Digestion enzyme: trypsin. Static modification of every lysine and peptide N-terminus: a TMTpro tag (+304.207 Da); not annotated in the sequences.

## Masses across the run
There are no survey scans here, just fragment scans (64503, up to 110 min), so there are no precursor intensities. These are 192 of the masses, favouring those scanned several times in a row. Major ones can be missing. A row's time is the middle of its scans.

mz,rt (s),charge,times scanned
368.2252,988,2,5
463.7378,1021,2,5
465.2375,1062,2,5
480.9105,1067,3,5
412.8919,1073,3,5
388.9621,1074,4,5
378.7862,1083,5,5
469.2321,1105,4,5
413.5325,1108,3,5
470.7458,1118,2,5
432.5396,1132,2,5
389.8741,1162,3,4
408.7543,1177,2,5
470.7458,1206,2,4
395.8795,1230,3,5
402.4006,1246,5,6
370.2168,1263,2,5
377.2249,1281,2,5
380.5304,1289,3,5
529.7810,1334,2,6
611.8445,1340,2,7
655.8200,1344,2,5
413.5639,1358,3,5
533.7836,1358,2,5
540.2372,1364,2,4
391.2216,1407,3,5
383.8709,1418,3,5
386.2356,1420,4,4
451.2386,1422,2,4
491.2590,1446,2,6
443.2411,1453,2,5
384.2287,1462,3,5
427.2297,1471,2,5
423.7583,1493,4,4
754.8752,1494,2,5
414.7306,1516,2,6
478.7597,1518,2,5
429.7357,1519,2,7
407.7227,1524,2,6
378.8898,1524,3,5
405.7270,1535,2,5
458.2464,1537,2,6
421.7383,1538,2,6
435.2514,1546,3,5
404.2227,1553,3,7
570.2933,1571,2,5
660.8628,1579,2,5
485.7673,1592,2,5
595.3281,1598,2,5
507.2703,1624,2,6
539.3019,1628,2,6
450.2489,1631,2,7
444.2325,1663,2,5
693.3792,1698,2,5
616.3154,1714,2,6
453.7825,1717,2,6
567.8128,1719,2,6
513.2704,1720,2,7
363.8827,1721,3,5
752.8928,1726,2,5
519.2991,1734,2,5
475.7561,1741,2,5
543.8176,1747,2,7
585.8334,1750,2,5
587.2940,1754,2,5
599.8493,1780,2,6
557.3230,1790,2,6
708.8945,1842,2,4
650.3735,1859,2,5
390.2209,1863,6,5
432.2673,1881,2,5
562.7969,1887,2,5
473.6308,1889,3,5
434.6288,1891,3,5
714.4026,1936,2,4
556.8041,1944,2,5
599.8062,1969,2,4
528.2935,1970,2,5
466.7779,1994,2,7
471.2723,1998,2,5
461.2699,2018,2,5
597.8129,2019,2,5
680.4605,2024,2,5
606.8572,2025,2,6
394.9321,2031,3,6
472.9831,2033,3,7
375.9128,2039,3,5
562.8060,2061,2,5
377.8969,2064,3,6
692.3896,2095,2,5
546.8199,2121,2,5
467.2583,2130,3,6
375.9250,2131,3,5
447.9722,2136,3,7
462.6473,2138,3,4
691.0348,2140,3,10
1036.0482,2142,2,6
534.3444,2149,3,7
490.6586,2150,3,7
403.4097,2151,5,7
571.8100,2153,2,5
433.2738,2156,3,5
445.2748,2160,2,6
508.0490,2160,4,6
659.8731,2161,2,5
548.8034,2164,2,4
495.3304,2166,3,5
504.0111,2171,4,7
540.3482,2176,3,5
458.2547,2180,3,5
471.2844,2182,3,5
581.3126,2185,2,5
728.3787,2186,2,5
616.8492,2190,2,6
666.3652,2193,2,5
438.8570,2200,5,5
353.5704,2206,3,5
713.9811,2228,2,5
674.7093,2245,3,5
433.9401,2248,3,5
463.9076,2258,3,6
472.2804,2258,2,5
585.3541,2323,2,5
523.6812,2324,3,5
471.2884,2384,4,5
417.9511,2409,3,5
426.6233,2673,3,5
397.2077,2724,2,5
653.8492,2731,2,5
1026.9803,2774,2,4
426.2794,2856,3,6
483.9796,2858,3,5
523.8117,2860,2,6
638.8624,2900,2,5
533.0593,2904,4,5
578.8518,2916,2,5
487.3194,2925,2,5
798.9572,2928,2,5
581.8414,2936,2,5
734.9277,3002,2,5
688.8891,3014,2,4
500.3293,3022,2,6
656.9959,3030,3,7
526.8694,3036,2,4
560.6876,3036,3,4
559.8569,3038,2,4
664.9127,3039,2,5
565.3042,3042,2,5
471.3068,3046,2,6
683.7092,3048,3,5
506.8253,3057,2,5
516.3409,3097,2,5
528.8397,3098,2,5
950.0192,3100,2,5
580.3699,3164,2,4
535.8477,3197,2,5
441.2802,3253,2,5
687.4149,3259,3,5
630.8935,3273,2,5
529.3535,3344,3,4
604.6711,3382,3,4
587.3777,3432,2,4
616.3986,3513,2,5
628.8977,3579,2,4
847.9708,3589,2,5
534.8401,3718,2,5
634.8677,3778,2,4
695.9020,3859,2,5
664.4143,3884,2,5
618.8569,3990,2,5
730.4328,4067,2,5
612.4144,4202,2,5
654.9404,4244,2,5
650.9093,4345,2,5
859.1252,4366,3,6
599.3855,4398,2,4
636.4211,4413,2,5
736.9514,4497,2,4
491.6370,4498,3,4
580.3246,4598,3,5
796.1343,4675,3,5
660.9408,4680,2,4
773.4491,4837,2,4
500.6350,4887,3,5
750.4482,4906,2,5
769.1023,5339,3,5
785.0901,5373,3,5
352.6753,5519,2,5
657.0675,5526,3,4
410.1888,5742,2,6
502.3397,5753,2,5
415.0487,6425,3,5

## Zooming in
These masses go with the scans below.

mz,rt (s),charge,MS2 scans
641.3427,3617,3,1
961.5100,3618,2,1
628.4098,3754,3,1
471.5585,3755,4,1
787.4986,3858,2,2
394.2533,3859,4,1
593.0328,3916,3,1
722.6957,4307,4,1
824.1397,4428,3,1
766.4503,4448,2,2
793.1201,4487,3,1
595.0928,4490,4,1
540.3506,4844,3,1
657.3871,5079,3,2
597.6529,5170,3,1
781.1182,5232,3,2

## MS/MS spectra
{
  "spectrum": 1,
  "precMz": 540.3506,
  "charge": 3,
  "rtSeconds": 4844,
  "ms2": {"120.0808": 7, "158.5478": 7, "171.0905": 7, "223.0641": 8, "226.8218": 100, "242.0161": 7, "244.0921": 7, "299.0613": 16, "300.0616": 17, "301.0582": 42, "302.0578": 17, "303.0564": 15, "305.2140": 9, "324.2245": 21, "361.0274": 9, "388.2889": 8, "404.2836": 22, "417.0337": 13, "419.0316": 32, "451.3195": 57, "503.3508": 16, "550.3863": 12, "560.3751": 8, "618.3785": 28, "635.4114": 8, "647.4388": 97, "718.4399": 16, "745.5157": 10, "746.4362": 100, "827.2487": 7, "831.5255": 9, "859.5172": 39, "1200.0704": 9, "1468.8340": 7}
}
Possible sequences:
1. VVDQLLPVK, confident
Peaks accounted for: 451.32 y1 +K, 550.39 y2 +V, 647.44 y3 +P, 324.22 y3(2+), 404.28 b1 +V, 503.35 b2 +V, 618.38 b3 +D, 746.44 b4 +Q, 859.52 b5 +L, 718.44 a4, 831.53 a5, 244.09 DQ internal, 305.21 cleaved tag

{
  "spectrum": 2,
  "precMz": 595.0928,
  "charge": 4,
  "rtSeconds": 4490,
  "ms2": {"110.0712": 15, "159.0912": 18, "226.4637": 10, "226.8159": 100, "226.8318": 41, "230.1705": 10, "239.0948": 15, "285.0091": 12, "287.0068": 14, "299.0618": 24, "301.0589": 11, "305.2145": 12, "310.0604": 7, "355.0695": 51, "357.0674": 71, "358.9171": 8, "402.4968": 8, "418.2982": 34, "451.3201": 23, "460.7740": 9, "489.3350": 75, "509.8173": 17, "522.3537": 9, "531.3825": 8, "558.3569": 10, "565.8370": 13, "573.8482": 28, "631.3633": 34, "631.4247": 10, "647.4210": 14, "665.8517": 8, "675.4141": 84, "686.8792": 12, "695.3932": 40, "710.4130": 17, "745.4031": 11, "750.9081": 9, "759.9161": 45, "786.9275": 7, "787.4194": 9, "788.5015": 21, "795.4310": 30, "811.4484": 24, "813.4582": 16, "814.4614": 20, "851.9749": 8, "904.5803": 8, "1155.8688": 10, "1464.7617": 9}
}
Possible sequences:
1. LAWLAEQDQNSPIKR, confident
Peaks accounted for: 904.58 y5, 509.82 y6(2+) +N, 573.85 y7(2+) +Q, 631.36 y8(2+) +D, 695.39 y9(2+) +Q, 759.92 y10(2+) +E, 795.43 y11(2+) +A, 851.97 y12(2+) +L, 418.30 b1 +L, 489.34 b2 +A, 675.41 b3 +W, 788.50 b4 +L, 686.88 y9-NH3(2+), 750.91 y10-H2O(2+), 786.93 y11-NH3(2+), 647.42 a3, 159.09 W immonium, 305.21 cleaved tag

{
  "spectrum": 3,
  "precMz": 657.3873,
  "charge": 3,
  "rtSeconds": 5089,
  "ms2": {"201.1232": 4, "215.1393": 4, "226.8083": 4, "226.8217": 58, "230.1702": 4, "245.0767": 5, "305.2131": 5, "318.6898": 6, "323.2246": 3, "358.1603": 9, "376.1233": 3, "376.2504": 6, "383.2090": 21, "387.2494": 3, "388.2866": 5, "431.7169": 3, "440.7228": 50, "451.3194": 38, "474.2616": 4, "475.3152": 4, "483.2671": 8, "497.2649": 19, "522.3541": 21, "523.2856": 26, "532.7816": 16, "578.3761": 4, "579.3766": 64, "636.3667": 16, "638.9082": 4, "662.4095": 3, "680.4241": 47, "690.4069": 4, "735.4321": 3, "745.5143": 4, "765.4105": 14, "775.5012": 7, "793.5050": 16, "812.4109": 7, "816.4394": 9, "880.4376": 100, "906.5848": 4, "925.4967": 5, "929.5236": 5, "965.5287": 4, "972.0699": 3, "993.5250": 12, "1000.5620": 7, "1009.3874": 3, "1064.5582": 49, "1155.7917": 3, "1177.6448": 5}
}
Possible sequences:
1. AM[+15.9949]LEDIAILTGAK, confident
Peaks accounted for: 451.32 y1 +K, 522.35 y2 +A, 579.38 y3 +G, 680.42 y4 +T, 793.51 y5 +L, 906.58 y6 +I, 376.25 b1 +A, 523.29 b2 +M[+15.9949], 636.37 b3 +L, 765.41 b4 +E, 880.44 b5 +D, 993.53 b6 +I, 1064.56 b7 +A, 1177.64 b8 +I, 662.41 y4-H2O, 775.50 y5-H2O, 816.44 b5-CH4SO, 929.52 b6-CH4SO, 1000.56 b7-CH4SO, 965.53 a6, 215.14 LT internal, 245.08 ED internal, 358.16 LED internal, 305.21 cleaved tag

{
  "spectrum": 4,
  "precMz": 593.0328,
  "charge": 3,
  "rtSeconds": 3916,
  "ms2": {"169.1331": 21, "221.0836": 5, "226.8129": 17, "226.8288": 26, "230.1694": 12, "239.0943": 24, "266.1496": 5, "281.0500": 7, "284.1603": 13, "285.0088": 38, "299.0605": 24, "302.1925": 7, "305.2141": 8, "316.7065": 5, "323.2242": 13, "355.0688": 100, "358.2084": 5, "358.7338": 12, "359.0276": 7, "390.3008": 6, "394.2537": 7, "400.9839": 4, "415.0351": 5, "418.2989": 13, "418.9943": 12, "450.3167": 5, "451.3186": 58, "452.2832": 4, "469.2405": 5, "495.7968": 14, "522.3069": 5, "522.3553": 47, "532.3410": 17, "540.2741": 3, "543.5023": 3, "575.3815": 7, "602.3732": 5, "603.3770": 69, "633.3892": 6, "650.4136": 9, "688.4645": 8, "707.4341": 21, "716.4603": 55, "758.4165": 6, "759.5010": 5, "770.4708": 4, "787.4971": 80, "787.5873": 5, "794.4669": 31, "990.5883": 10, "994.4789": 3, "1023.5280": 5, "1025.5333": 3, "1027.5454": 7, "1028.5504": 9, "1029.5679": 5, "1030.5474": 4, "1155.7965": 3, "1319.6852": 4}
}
Possible sequences:
1. INALAPVSGQAK, confident
Peaks accounted for: 451.32 y1 +K, 522.36 y2 +A, 650.41 y3 +Q, 707.43 y4 +G, 794.47 y5 +S, 990.59 y7 +PV, 495.80 y7(2+), 418.30 b1 +I, 532.34 b2 +N, 603.38 b3 +A, 716.46 b4 +L, 787.50 b5 +A, 633.39 y3-NH3, 522.31 y8-H2O(2+), 770.47 b5-NH3, 390.30 a1, 575.38 a3, 688.46 a4, 759.50 a5, 266.15 PVS-H2O internal, 284.16 PVS internal, 469.24 PVSGQ internal, 540.27 PVSGQA internal, 305.21 cleaved tag

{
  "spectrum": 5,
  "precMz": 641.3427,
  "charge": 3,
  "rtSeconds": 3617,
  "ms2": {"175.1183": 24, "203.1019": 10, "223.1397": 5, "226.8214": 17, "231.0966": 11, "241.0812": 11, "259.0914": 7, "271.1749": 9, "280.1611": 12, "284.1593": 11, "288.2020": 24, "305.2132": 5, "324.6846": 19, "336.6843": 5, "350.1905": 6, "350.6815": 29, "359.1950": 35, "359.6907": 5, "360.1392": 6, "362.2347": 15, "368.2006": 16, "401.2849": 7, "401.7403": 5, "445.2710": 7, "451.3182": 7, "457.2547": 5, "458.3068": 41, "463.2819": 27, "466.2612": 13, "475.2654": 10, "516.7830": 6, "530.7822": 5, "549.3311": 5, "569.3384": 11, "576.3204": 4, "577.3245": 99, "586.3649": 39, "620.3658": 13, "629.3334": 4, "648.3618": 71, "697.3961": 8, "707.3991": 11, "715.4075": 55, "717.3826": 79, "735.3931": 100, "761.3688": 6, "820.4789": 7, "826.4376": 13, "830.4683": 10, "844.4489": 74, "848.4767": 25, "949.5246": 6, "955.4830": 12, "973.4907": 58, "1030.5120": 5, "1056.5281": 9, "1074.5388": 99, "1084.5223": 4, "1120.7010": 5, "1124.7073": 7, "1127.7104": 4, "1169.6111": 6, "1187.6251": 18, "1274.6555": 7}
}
Possible sequences:
1. GTNASLTEEEQGILR, confident
Peaks accounted for: 175.12 y1 +R, 288.20 y2 +L, 401.28 y3 +I, 458.31 y4 +G, 586.36 y5 +Q, 715.41 y6 +E, 844.45 y7 +E, 973.49 y8 +E, 1074.54 y9 +T, 1187.63 y10 +L, 1274.66 y11 +S, 362.23 b1 +G, 463.28 b2 +T, 577.32 b3 +N, 648.36 b4 +A, 735.39 b5 +S, 848.48 b6 +L, 949.52 b7 +T, 271.17 y2-NH3, 569.34 y5-NH3, 697.40 y6-H2O, 826.44 y7-H2O, 955.48 y8-H2O, 1056.53 y9-H2O, 1169.61 y10-H2O, 445.27 b2-H2O, 717.38 b5-H2O, 830.47 b6-H2O, 549.33 a3, 620.37 a4, 707.40 a5, 820.48 a6, 203.10 TE-CO internal, 231.10 TE internal, 241.08 EE-H2O internal, 259.09 EE internal, 360.14 TEE internal, 305.21 cleaved tag

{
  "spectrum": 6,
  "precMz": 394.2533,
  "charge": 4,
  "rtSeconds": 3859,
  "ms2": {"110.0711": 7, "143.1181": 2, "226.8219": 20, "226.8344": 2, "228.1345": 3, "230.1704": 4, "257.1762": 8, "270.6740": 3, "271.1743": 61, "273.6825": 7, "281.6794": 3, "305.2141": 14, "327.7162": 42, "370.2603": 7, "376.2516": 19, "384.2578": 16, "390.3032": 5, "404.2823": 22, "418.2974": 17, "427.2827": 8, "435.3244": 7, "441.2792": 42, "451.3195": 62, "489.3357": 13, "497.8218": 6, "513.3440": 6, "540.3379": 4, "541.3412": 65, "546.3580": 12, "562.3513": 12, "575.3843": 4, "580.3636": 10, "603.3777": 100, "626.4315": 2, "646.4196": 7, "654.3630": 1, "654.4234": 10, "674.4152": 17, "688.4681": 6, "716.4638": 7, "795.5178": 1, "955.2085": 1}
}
Possible sequences:
1. VHIINLEK, confident
Peaks accounted for: 451.32 y1 +K, 580.36 y2 +E, 404.28 b1 +V, 541.34 b2 +H, 271.17 b2(2+), 654.42 b3 +I, 327.72 b3(2+), 384.26 b4(2+) +I, 441.28 b5(2+) +N, 497.82 b6(2+) +L, 562.35 y2-H2O, 281.68 y2-H2O(2+), 513.34 a2, 626.43 a3, 228.13 IN internal, 110.07 H immonium, 305.21 cleaved tag

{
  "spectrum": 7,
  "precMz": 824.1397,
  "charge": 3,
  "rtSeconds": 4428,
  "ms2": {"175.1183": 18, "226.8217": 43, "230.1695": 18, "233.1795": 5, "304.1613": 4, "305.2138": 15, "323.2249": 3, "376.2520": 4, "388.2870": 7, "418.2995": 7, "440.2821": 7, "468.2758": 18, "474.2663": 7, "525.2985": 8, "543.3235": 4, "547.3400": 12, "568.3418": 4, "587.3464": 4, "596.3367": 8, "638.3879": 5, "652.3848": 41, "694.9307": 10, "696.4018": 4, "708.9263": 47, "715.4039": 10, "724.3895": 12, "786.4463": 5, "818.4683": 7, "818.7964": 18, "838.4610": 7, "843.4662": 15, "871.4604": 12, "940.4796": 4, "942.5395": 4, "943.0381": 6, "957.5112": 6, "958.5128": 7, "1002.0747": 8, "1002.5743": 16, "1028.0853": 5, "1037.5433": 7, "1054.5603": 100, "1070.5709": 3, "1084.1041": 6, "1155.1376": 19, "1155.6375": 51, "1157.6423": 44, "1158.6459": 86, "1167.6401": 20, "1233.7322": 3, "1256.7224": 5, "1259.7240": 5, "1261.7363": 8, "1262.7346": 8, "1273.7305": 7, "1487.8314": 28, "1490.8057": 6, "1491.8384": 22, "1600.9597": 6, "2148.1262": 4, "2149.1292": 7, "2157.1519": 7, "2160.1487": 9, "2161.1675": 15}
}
Possible sequences:
1. YGAQFKLPNGAGALGIER, confident
Peaks accounted for: 175.12 y1 +R, 304.16 y2 +E, 474.27 y4 +GI, 587.35 y5 +L, 715.40 y7 +GA, 786.45 y8 +A, 843.47 y9 +G, 957.51 y10 +N, 1054.56 y11 +P, 1167.64 y12 +L, 1002.07 y17(2+), 468.28 b1 +Y, 525.30 b2 +G, 596.34 b3 +A, 724.39 b4 +Q, 871.46 b5 +F, 652.38 b6(2+) +K, 708.93 b7(2+) +L, 942.54 b13(2+), 940.48 y10-NH3, 1037.54 y11-NH3, 440.28 a1, 568.34 a3, 696.40 a4, 818.47 prec-NH3(3+), 305.21 cleaved tag, 818.80 prec-NH3(3+) 13C, 943.04 b13(2+) 13C, 958.51 y10 13C, 1002.57 y17(2+) 13C

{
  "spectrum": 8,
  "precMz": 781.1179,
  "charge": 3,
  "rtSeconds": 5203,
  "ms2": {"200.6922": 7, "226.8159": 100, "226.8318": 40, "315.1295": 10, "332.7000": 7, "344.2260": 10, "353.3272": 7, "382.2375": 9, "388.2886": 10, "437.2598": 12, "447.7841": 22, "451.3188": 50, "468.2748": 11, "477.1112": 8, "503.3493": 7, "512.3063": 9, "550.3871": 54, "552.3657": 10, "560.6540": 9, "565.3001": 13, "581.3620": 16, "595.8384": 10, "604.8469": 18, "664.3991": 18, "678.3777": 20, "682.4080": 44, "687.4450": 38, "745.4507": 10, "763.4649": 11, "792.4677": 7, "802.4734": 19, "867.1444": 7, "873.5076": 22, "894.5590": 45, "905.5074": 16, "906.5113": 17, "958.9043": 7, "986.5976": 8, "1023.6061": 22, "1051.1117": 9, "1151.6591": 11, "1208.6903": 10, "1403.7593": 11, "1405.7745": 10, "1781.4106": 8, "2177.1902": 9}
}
Possible sequences:
1. YLTVIEQGFLAN[+0.9840]HVK, confident
Peaks accounted for: 451.32 y1 +K, 550.39 y2 +V, 687.45 y3 +H, 344.23 y3(2+), 802.47 y4 +N[+0.9840], 873.51 y5 +A, 437.26 y5(2+), 986.60 y6 +L, 595.84 y8(2+) +GF, 468.27 b1 +Y, 581.36 b2 +L, 682.41 b3 +T, 894.56 b5 +VI, 1023.61 b6 +E, 1151.66 b7 +Q, 1208.69 b8 +G, 664.40 b3-H2O, 763.46 b4-H2O, 315.13 EQG internal

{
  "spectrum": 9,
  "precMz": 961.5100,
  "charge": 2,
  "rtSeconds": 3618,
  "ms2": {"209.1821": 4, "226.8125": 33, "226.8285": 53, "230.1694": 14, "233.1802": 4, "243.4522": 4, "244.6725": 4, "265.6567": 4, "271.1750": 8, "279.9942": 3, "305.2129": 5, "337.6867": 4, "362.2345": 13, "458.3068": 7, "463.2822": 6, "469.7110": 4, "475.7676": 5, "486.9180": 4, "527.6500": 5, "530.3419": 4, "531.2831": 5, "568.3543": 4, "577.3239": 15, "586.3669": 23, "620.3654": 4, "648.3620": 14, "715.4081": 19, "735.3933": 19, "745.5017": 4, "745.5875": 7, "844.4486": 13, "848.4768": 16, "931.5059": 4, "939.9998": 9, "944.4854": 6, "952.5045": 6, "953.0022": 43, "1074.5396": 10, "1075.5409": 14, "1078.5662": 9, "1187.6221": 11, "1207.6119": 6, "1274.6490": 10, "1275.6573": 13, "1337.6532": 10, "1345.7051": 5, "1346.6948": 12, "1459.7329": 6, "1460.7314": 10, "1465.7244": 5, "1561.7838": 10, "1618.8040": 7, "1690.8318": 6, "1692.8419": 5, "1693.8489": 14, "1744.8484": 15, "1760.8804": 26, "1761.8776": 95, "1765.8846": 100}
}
The same neutral mass as scan 5, at another charge and at about the same time. The peaks in common include that scan's b6, y4, y5, y6, y7, y9, y10 and y11.
Possible sequences:
1. GTNASLTEEEQGILR, confident
Peaks accounted for: 458.31 y4, 586.37 y5 +Q, 715.41 y6 +E, 844.45 y7 +E, 1074.54 y9 +TE, 1187.62 y10 +L, 1274.65 y11 +S, 1459.73 y13 +NA, 362.23 b1 +G, 463.28 b2 +T, 577.32 b3 +N, 648.36 b4 +A, 735.39 b5 +S, 848.48 b6 +L, 1078.57 b8 +TE, 1207.61 b9 +E, 271.18 y2-NH3, 931.51 b7-H2O, 620.37 a4, 952.50 prec-H2O(2+), 953.00 prec-NH3(2+), 305.21 cleaved tag, 1275.66 y11 13C, 1460.73 y13 13C

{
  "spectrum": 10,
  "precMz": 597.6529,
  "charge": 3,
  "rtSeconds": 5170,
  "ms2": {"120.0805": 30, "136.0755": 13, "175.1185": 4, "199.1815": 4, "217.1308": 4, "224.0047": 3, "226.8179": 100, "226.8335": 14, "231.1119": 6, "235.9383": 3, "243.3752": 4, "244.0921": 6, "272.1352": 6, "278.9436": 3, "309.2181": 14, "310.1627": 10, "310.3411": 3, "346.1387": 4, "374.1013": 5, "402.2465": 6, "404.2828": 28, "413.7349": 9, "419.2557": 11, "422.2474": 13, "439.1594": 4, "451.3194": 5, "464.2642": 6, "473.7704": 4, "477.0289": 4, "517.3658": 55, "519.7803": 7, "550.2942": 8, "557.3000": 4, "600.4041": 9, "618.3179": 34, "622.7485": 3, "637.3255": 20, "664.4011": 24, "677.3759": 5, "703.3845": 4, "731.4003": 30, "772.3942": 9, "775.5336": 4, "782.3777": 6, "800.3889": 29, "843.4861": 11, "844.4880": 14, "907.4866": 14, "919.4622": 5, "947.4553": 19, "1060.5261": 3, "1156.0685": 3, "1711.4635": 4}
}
Possible sequences:
1. NMSYFLISELNR, likely
2. NMSYFLLSELNR, unlikely
Peaks accounted for, taking the likeliest candidate: 175.12 y1 +R, 402.25 y3 +LN, 618.32 y5 +SE, 731.40 y6 +I, 844.49 y7 +L, 419.26 b1 +N, 550.29 b2 +M, 637.33 b3 +S, 800.39 b4 +Y, 947.46 b5 +F, 272.14 y2-NH3, 782.38 b4-H2O, 772.39 a4, 919.46 a5, 120.08 F immonium, 136.08 Y immonium

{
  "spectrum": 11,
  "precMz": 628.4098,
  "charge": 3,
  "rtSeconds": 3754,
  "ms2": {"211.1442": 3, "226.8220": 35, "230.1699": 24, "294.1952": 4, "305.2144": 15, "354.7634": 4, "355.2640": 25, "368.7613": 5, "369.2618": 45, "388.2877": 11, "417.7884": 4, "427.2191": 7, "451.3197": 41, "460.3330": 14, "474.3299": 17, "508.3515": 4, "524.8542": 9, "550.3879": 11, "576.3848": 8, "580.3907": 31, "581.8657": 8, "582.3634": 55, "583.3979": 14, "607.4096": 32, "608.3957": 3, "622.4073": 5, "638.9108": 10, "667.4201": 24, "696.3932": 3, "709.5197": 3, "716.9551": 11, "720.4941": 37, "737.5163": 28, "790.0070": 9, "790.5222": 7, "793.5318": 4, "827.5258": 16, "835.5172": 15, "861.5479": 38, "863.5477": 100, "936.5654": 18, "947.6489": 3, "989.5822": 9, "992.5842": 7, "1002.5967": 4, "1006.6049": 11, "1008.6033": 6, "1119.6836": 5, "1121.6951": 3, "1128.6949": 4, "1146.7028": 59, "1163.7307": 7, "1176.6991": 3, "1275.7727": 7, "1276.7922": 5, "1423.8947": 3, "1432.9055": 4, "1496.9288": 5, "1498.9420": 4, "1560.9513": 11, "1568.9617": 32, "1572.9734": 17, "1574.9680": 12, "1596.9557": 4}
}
Possible sequences:
1. KPITDLGVK, confident
Peaks accounted for: 451.32 y1 +K, 550.39 y2 +V, 607.41 y3 +G, 720.49 y4 +L, 835.52 y5 +D, 936.57 y6 +T, 1146.70 y8 +PI, 737.52 b1 +K, 369.26 b1(2+), 417.79 b2(2+) +P, 947.65 b3 +I, 474.33 b3(2+), 524.85 b4(2+) +T, 1163.73 b5 +D, 582.36 b5(2+), 638.91 b6(2+) +L, 667.42 b7(2+) +G, 1432.91 b8 +V, 716.96 b8(2+), 1128.69 y8-H2O, 709.52 a1, 622.41 prec-H2O(3+), 211.14 PI internal, 427.22 PITD internal, 305.21 cleaved tag

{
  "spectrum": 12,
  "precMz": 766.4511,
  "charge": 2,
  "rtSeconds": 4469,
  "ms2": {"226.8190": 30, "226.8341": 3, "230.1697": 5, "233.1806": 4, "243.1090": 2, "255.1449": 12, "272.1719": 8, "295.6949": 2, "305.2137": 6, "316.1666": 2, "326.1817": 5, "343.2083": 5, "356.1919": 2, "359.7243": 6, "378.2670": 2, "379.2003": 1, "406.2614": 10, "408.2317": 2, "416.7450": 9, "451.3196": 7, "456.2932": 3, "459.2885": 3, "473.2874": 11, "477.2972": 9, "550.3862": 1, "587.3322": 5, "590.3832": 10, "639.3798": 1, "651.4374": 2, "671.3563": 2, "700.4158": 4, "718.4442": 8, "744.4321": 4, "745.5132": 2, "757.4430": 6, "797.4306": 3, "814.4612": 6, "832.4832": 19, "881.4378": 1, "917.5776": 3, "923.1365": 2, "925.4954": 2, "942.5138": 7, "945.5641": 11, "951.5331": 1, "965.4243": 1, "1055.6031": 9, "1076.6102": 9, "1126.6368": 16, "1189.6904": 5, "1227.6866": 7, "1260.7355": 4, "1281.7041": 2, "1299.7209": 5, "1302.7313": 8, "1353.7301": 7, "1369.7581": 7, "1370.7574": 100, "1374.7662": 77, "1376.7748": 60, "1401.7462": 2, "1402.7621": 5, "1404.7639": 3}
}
Possible sequences:
1. TALQNIMLAPR, confident
Peaks accounted for: 272.17 y2 +PR, 343.21 y3 +A, 456.29 y4 +L, 587.33 y5 +M, 700.42 y6 +I, 814.46 y7 +N, 942.51 y8 +Q, 1055.60 y9 +L, 1126.64 y10 +A, 406.26 b1 +T, 477.30 b2 +A, 590.38 b3 +L, 718.44 b4 +Q, 832.48 b5 +N, 945.56 b6 +I, 1076.61 b7 +M, 1189.69 b8 +L, 1260.74 b9 +A, 255.14 y2-NH3, 326.18 y3-NH3, 797.43 y7-NH3, 925.50 y8-NH3, 459.29 b2-H2O, 378.27 a1, 917.58 a6, 757.44 prec-H2O(2+), 316.17 MLA internal, 356.19 LQN internal, 305.21 cleaved tag

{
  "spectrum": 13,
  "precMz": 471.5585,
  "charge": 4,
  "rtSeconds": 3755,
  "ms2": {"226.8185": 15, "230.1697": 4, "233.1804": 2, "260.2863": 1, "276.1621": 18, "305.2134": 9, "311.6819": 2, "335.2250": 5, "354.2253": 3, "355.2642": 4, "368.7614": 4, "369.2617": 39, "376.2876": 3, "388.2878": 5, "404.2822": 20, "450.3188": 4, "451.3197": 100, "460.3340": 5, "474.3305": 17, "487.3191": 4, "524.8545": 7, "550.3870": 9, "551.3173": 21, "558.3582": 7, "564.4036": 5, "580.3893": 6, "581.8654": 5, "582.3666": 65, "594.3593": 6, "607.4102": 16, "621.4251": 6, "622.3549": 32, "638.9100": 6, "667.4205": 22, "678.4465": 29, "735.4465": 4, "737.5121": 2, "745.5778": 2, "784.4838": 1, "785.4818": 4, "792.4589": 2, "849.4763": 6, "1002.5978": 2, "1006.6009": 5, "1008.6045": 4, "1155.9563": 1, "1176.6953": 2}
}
Same neutral mass as scan 11, at another charge and at about the same time. Shared peaks include that scan's b3(2+), b4(2+), b5(2+), b6(2+), b7(2+), y1, y2 and y3.
Possible sequences:
1. KPITDLGVK, confident
Peaks accounted for: 451.32 y1 +K, 550.39 y2 +V, 607.41 y3 +G, 737.51 b1 +K, 369.26 b1(2+), 474.33 b3(2+) +PI, 524.85 b4(2+) +T, 582.37 b5(2+) +D, 638.91 b6(2+) +L, 667.42 b7(2+) +G, 305.21 cleaved tag
Another precursor seems to contribute: VM[+15.9949]AIGGLK (3+, m/z 471.63): 551.32 b2, 564.40 y2, 621.43 y3, 622.35 b3, 678.45 y4, 792.46 b5, 849.48 b6

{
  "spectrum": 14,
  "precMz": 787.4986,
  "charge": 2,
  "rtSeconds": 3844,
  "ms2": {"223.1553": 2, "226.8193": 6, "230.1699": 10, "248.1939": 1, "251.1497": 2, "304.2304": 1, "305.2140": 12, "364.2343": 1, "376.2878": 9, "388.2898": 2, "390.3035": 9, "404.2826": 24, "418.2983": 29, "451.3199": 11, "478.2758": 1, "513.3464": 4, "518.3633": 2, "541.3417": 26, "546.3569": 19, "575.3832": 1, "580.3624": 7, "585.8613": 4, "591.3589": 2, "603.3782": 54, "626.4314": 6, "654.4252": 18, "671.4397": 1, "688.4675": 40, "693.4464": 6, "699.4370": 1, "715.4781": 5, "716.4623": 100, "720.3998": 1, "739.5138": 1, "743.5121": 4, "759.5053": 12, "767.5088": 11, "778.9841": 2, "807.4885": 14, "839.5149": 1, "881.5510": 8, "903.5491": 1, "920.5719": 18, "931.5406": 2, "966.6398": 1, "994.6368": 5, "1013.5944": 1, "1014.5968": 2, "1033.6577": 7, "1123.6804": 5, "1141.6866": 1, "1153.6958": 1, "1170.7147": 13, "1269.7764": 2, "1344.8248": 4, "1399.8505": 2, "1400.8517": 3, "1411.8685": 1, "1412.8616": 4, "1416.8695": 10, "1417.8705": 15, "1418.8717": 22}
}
Same neutral mass as scan 6, in a different charge state and at about the same time. Shared peaks include scan 6's b1, b2, b3, y1 and y2.
Possible sequences:
1. VHIINLEK, confident
Peaks accounted for: 451.32 y1 +K, 580.36 y2 +E, 693.45 y3 +L, 807.49 y4 +N, 920.57 y5 +I, 1033.66 y6 +I, 1170.71 y7 +H, 585.86 y7(2+), 404.28 b1 +V, 541.34 b2 +H, 654.43 b3 +I, 767.51 b4 +I, 881.55 b5 +N, 994.64 b6 +L, 1123.68 b7 +E, 903.55 y5-NH3, 1153.70 y7-NH3, 376.29 a1, 513.35 a2, 626.43 a3, 739.51 a4, 966.64 a6, 778.98 prec-NH3(2+), 364.23 HII internal, 478.28 HIIN internal, 305.21 cleaved tag

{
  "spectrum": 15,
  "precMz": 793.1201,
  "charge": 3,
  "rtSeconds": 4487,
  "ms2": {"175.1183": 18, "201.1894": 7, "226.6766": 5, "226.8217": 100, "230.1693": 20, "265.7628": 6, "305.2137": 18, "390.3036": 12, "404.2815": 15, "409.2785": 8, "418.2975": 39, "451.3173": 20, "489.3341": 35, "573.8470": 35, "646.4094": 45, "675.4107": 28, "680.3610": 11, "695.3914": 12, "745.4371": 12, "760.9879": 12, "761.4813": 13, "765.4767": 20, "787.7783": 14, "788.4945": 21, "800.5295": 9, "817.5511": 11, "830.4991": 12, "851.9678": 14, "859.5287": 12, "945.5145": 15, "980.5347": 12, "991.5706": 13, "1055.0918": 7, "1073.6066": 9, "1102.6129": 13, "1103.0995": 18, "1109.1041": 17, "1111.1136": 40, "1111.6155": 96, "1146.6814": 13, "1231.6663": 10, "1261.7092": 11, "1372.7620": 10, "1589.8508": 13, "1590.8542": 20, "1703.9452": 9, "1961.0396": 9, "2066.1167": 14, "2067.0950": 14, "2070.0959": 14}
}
Same neutral mass as scan 2, at another charge and at about the same time. Recurring here: that scan's b1, b2, b3, b4, y7(2+), y9(2+) and y12(2+).
Possible sequences:
1. LAWLAEQDQNSPIKR, confident
Peaks accounted for: 175.12 y1 +R, 817.55 y4 +PIK, 409.28 y4(2+), 1146.68 y7 +QNS, 573.85 y7(2+), 1261.71 y8 +D, 695.39 y9(2+) +Q, 1589.85 y11 +AE, 851.97 y12(2+) +L, 980.53 y14(2+) +AW, 418.30 b1 +L, 489.33 b2 +A, 675.41 b3 +W, 788.49 b4 +L, 859.53 b5 +A, 1231.67 b8 +EQD, 800.53 y4-NH3, 1372.76 y9-NH3, 390.30 a1, 305.21 cleaved tag, 1590.85 y11 13C

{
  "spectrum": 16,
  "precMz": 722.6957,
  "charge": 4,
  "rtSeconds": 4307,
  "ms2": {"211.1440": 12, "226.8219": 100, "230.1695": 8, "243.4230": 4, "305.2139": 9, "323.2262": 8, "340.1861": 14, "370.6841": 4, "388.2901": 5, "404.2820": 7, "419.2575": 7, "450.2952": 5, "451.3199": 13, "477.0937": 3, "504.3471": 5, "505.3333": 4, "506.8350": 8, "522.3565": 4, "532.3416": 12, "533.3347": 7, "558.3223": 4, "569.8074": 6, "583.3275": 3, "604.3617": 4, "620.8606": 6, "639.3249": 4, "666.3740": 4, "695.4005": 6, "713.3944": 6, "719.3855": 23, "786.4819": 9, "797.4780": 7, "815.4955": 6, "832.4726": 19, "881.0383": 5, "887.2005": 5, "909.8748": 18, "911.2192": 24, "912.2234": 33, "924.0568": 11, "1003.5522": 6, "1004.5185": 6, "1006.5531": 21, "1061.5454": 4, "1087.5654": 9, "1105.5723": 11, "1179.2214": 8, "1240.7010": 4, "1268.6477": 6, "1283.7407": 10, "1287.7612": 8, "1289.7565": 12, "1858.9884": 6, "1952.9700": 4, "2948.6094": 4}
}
Possible sequences:
1. NLPVSLISAEKDKEK, probable
Peaks accounted for: 451.32 y1 +K, 506.84 y3(2+) +KE, 924.06 y8(2+), 419.26 b1 +N, 532.34 b2 +L, 815.50 b5 +PVS, 881.04 b11(2+), 797.48 b5-H2O, 504.35 a2, 305.21 cleaved tag

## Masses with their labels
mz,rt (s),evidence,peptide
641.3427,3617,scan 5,GTNASLTEEEQGILR
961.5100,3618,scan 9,GTNASLTEEEQGILR
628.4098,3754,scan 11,KPITDLGVK
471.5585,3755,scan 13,KPITDLGVK
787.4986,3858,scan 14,VHIINLEK
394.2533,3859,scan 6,VHIINLEK
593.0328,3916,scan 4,INALAPVSGQAK
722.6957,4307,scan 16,NLPVSLISAEKDKEK
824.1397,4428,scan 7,YGAQFKLPNGAGALGIER
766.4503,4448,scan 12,TALQNIMLAPR
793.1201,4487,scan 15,LAWLAEQDQNSPIKR
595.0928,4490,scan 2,LAWLAEQDQNSPIKR
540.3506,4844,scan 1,VVDQLLPVK
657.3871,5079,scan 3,AM[+15.9949]LEDIAILTGAK
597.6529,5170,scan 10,NMSYFLISELNR (I or L uncertain)
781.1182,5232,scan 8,YLTVIEQGFLAN[+0.9840]HVK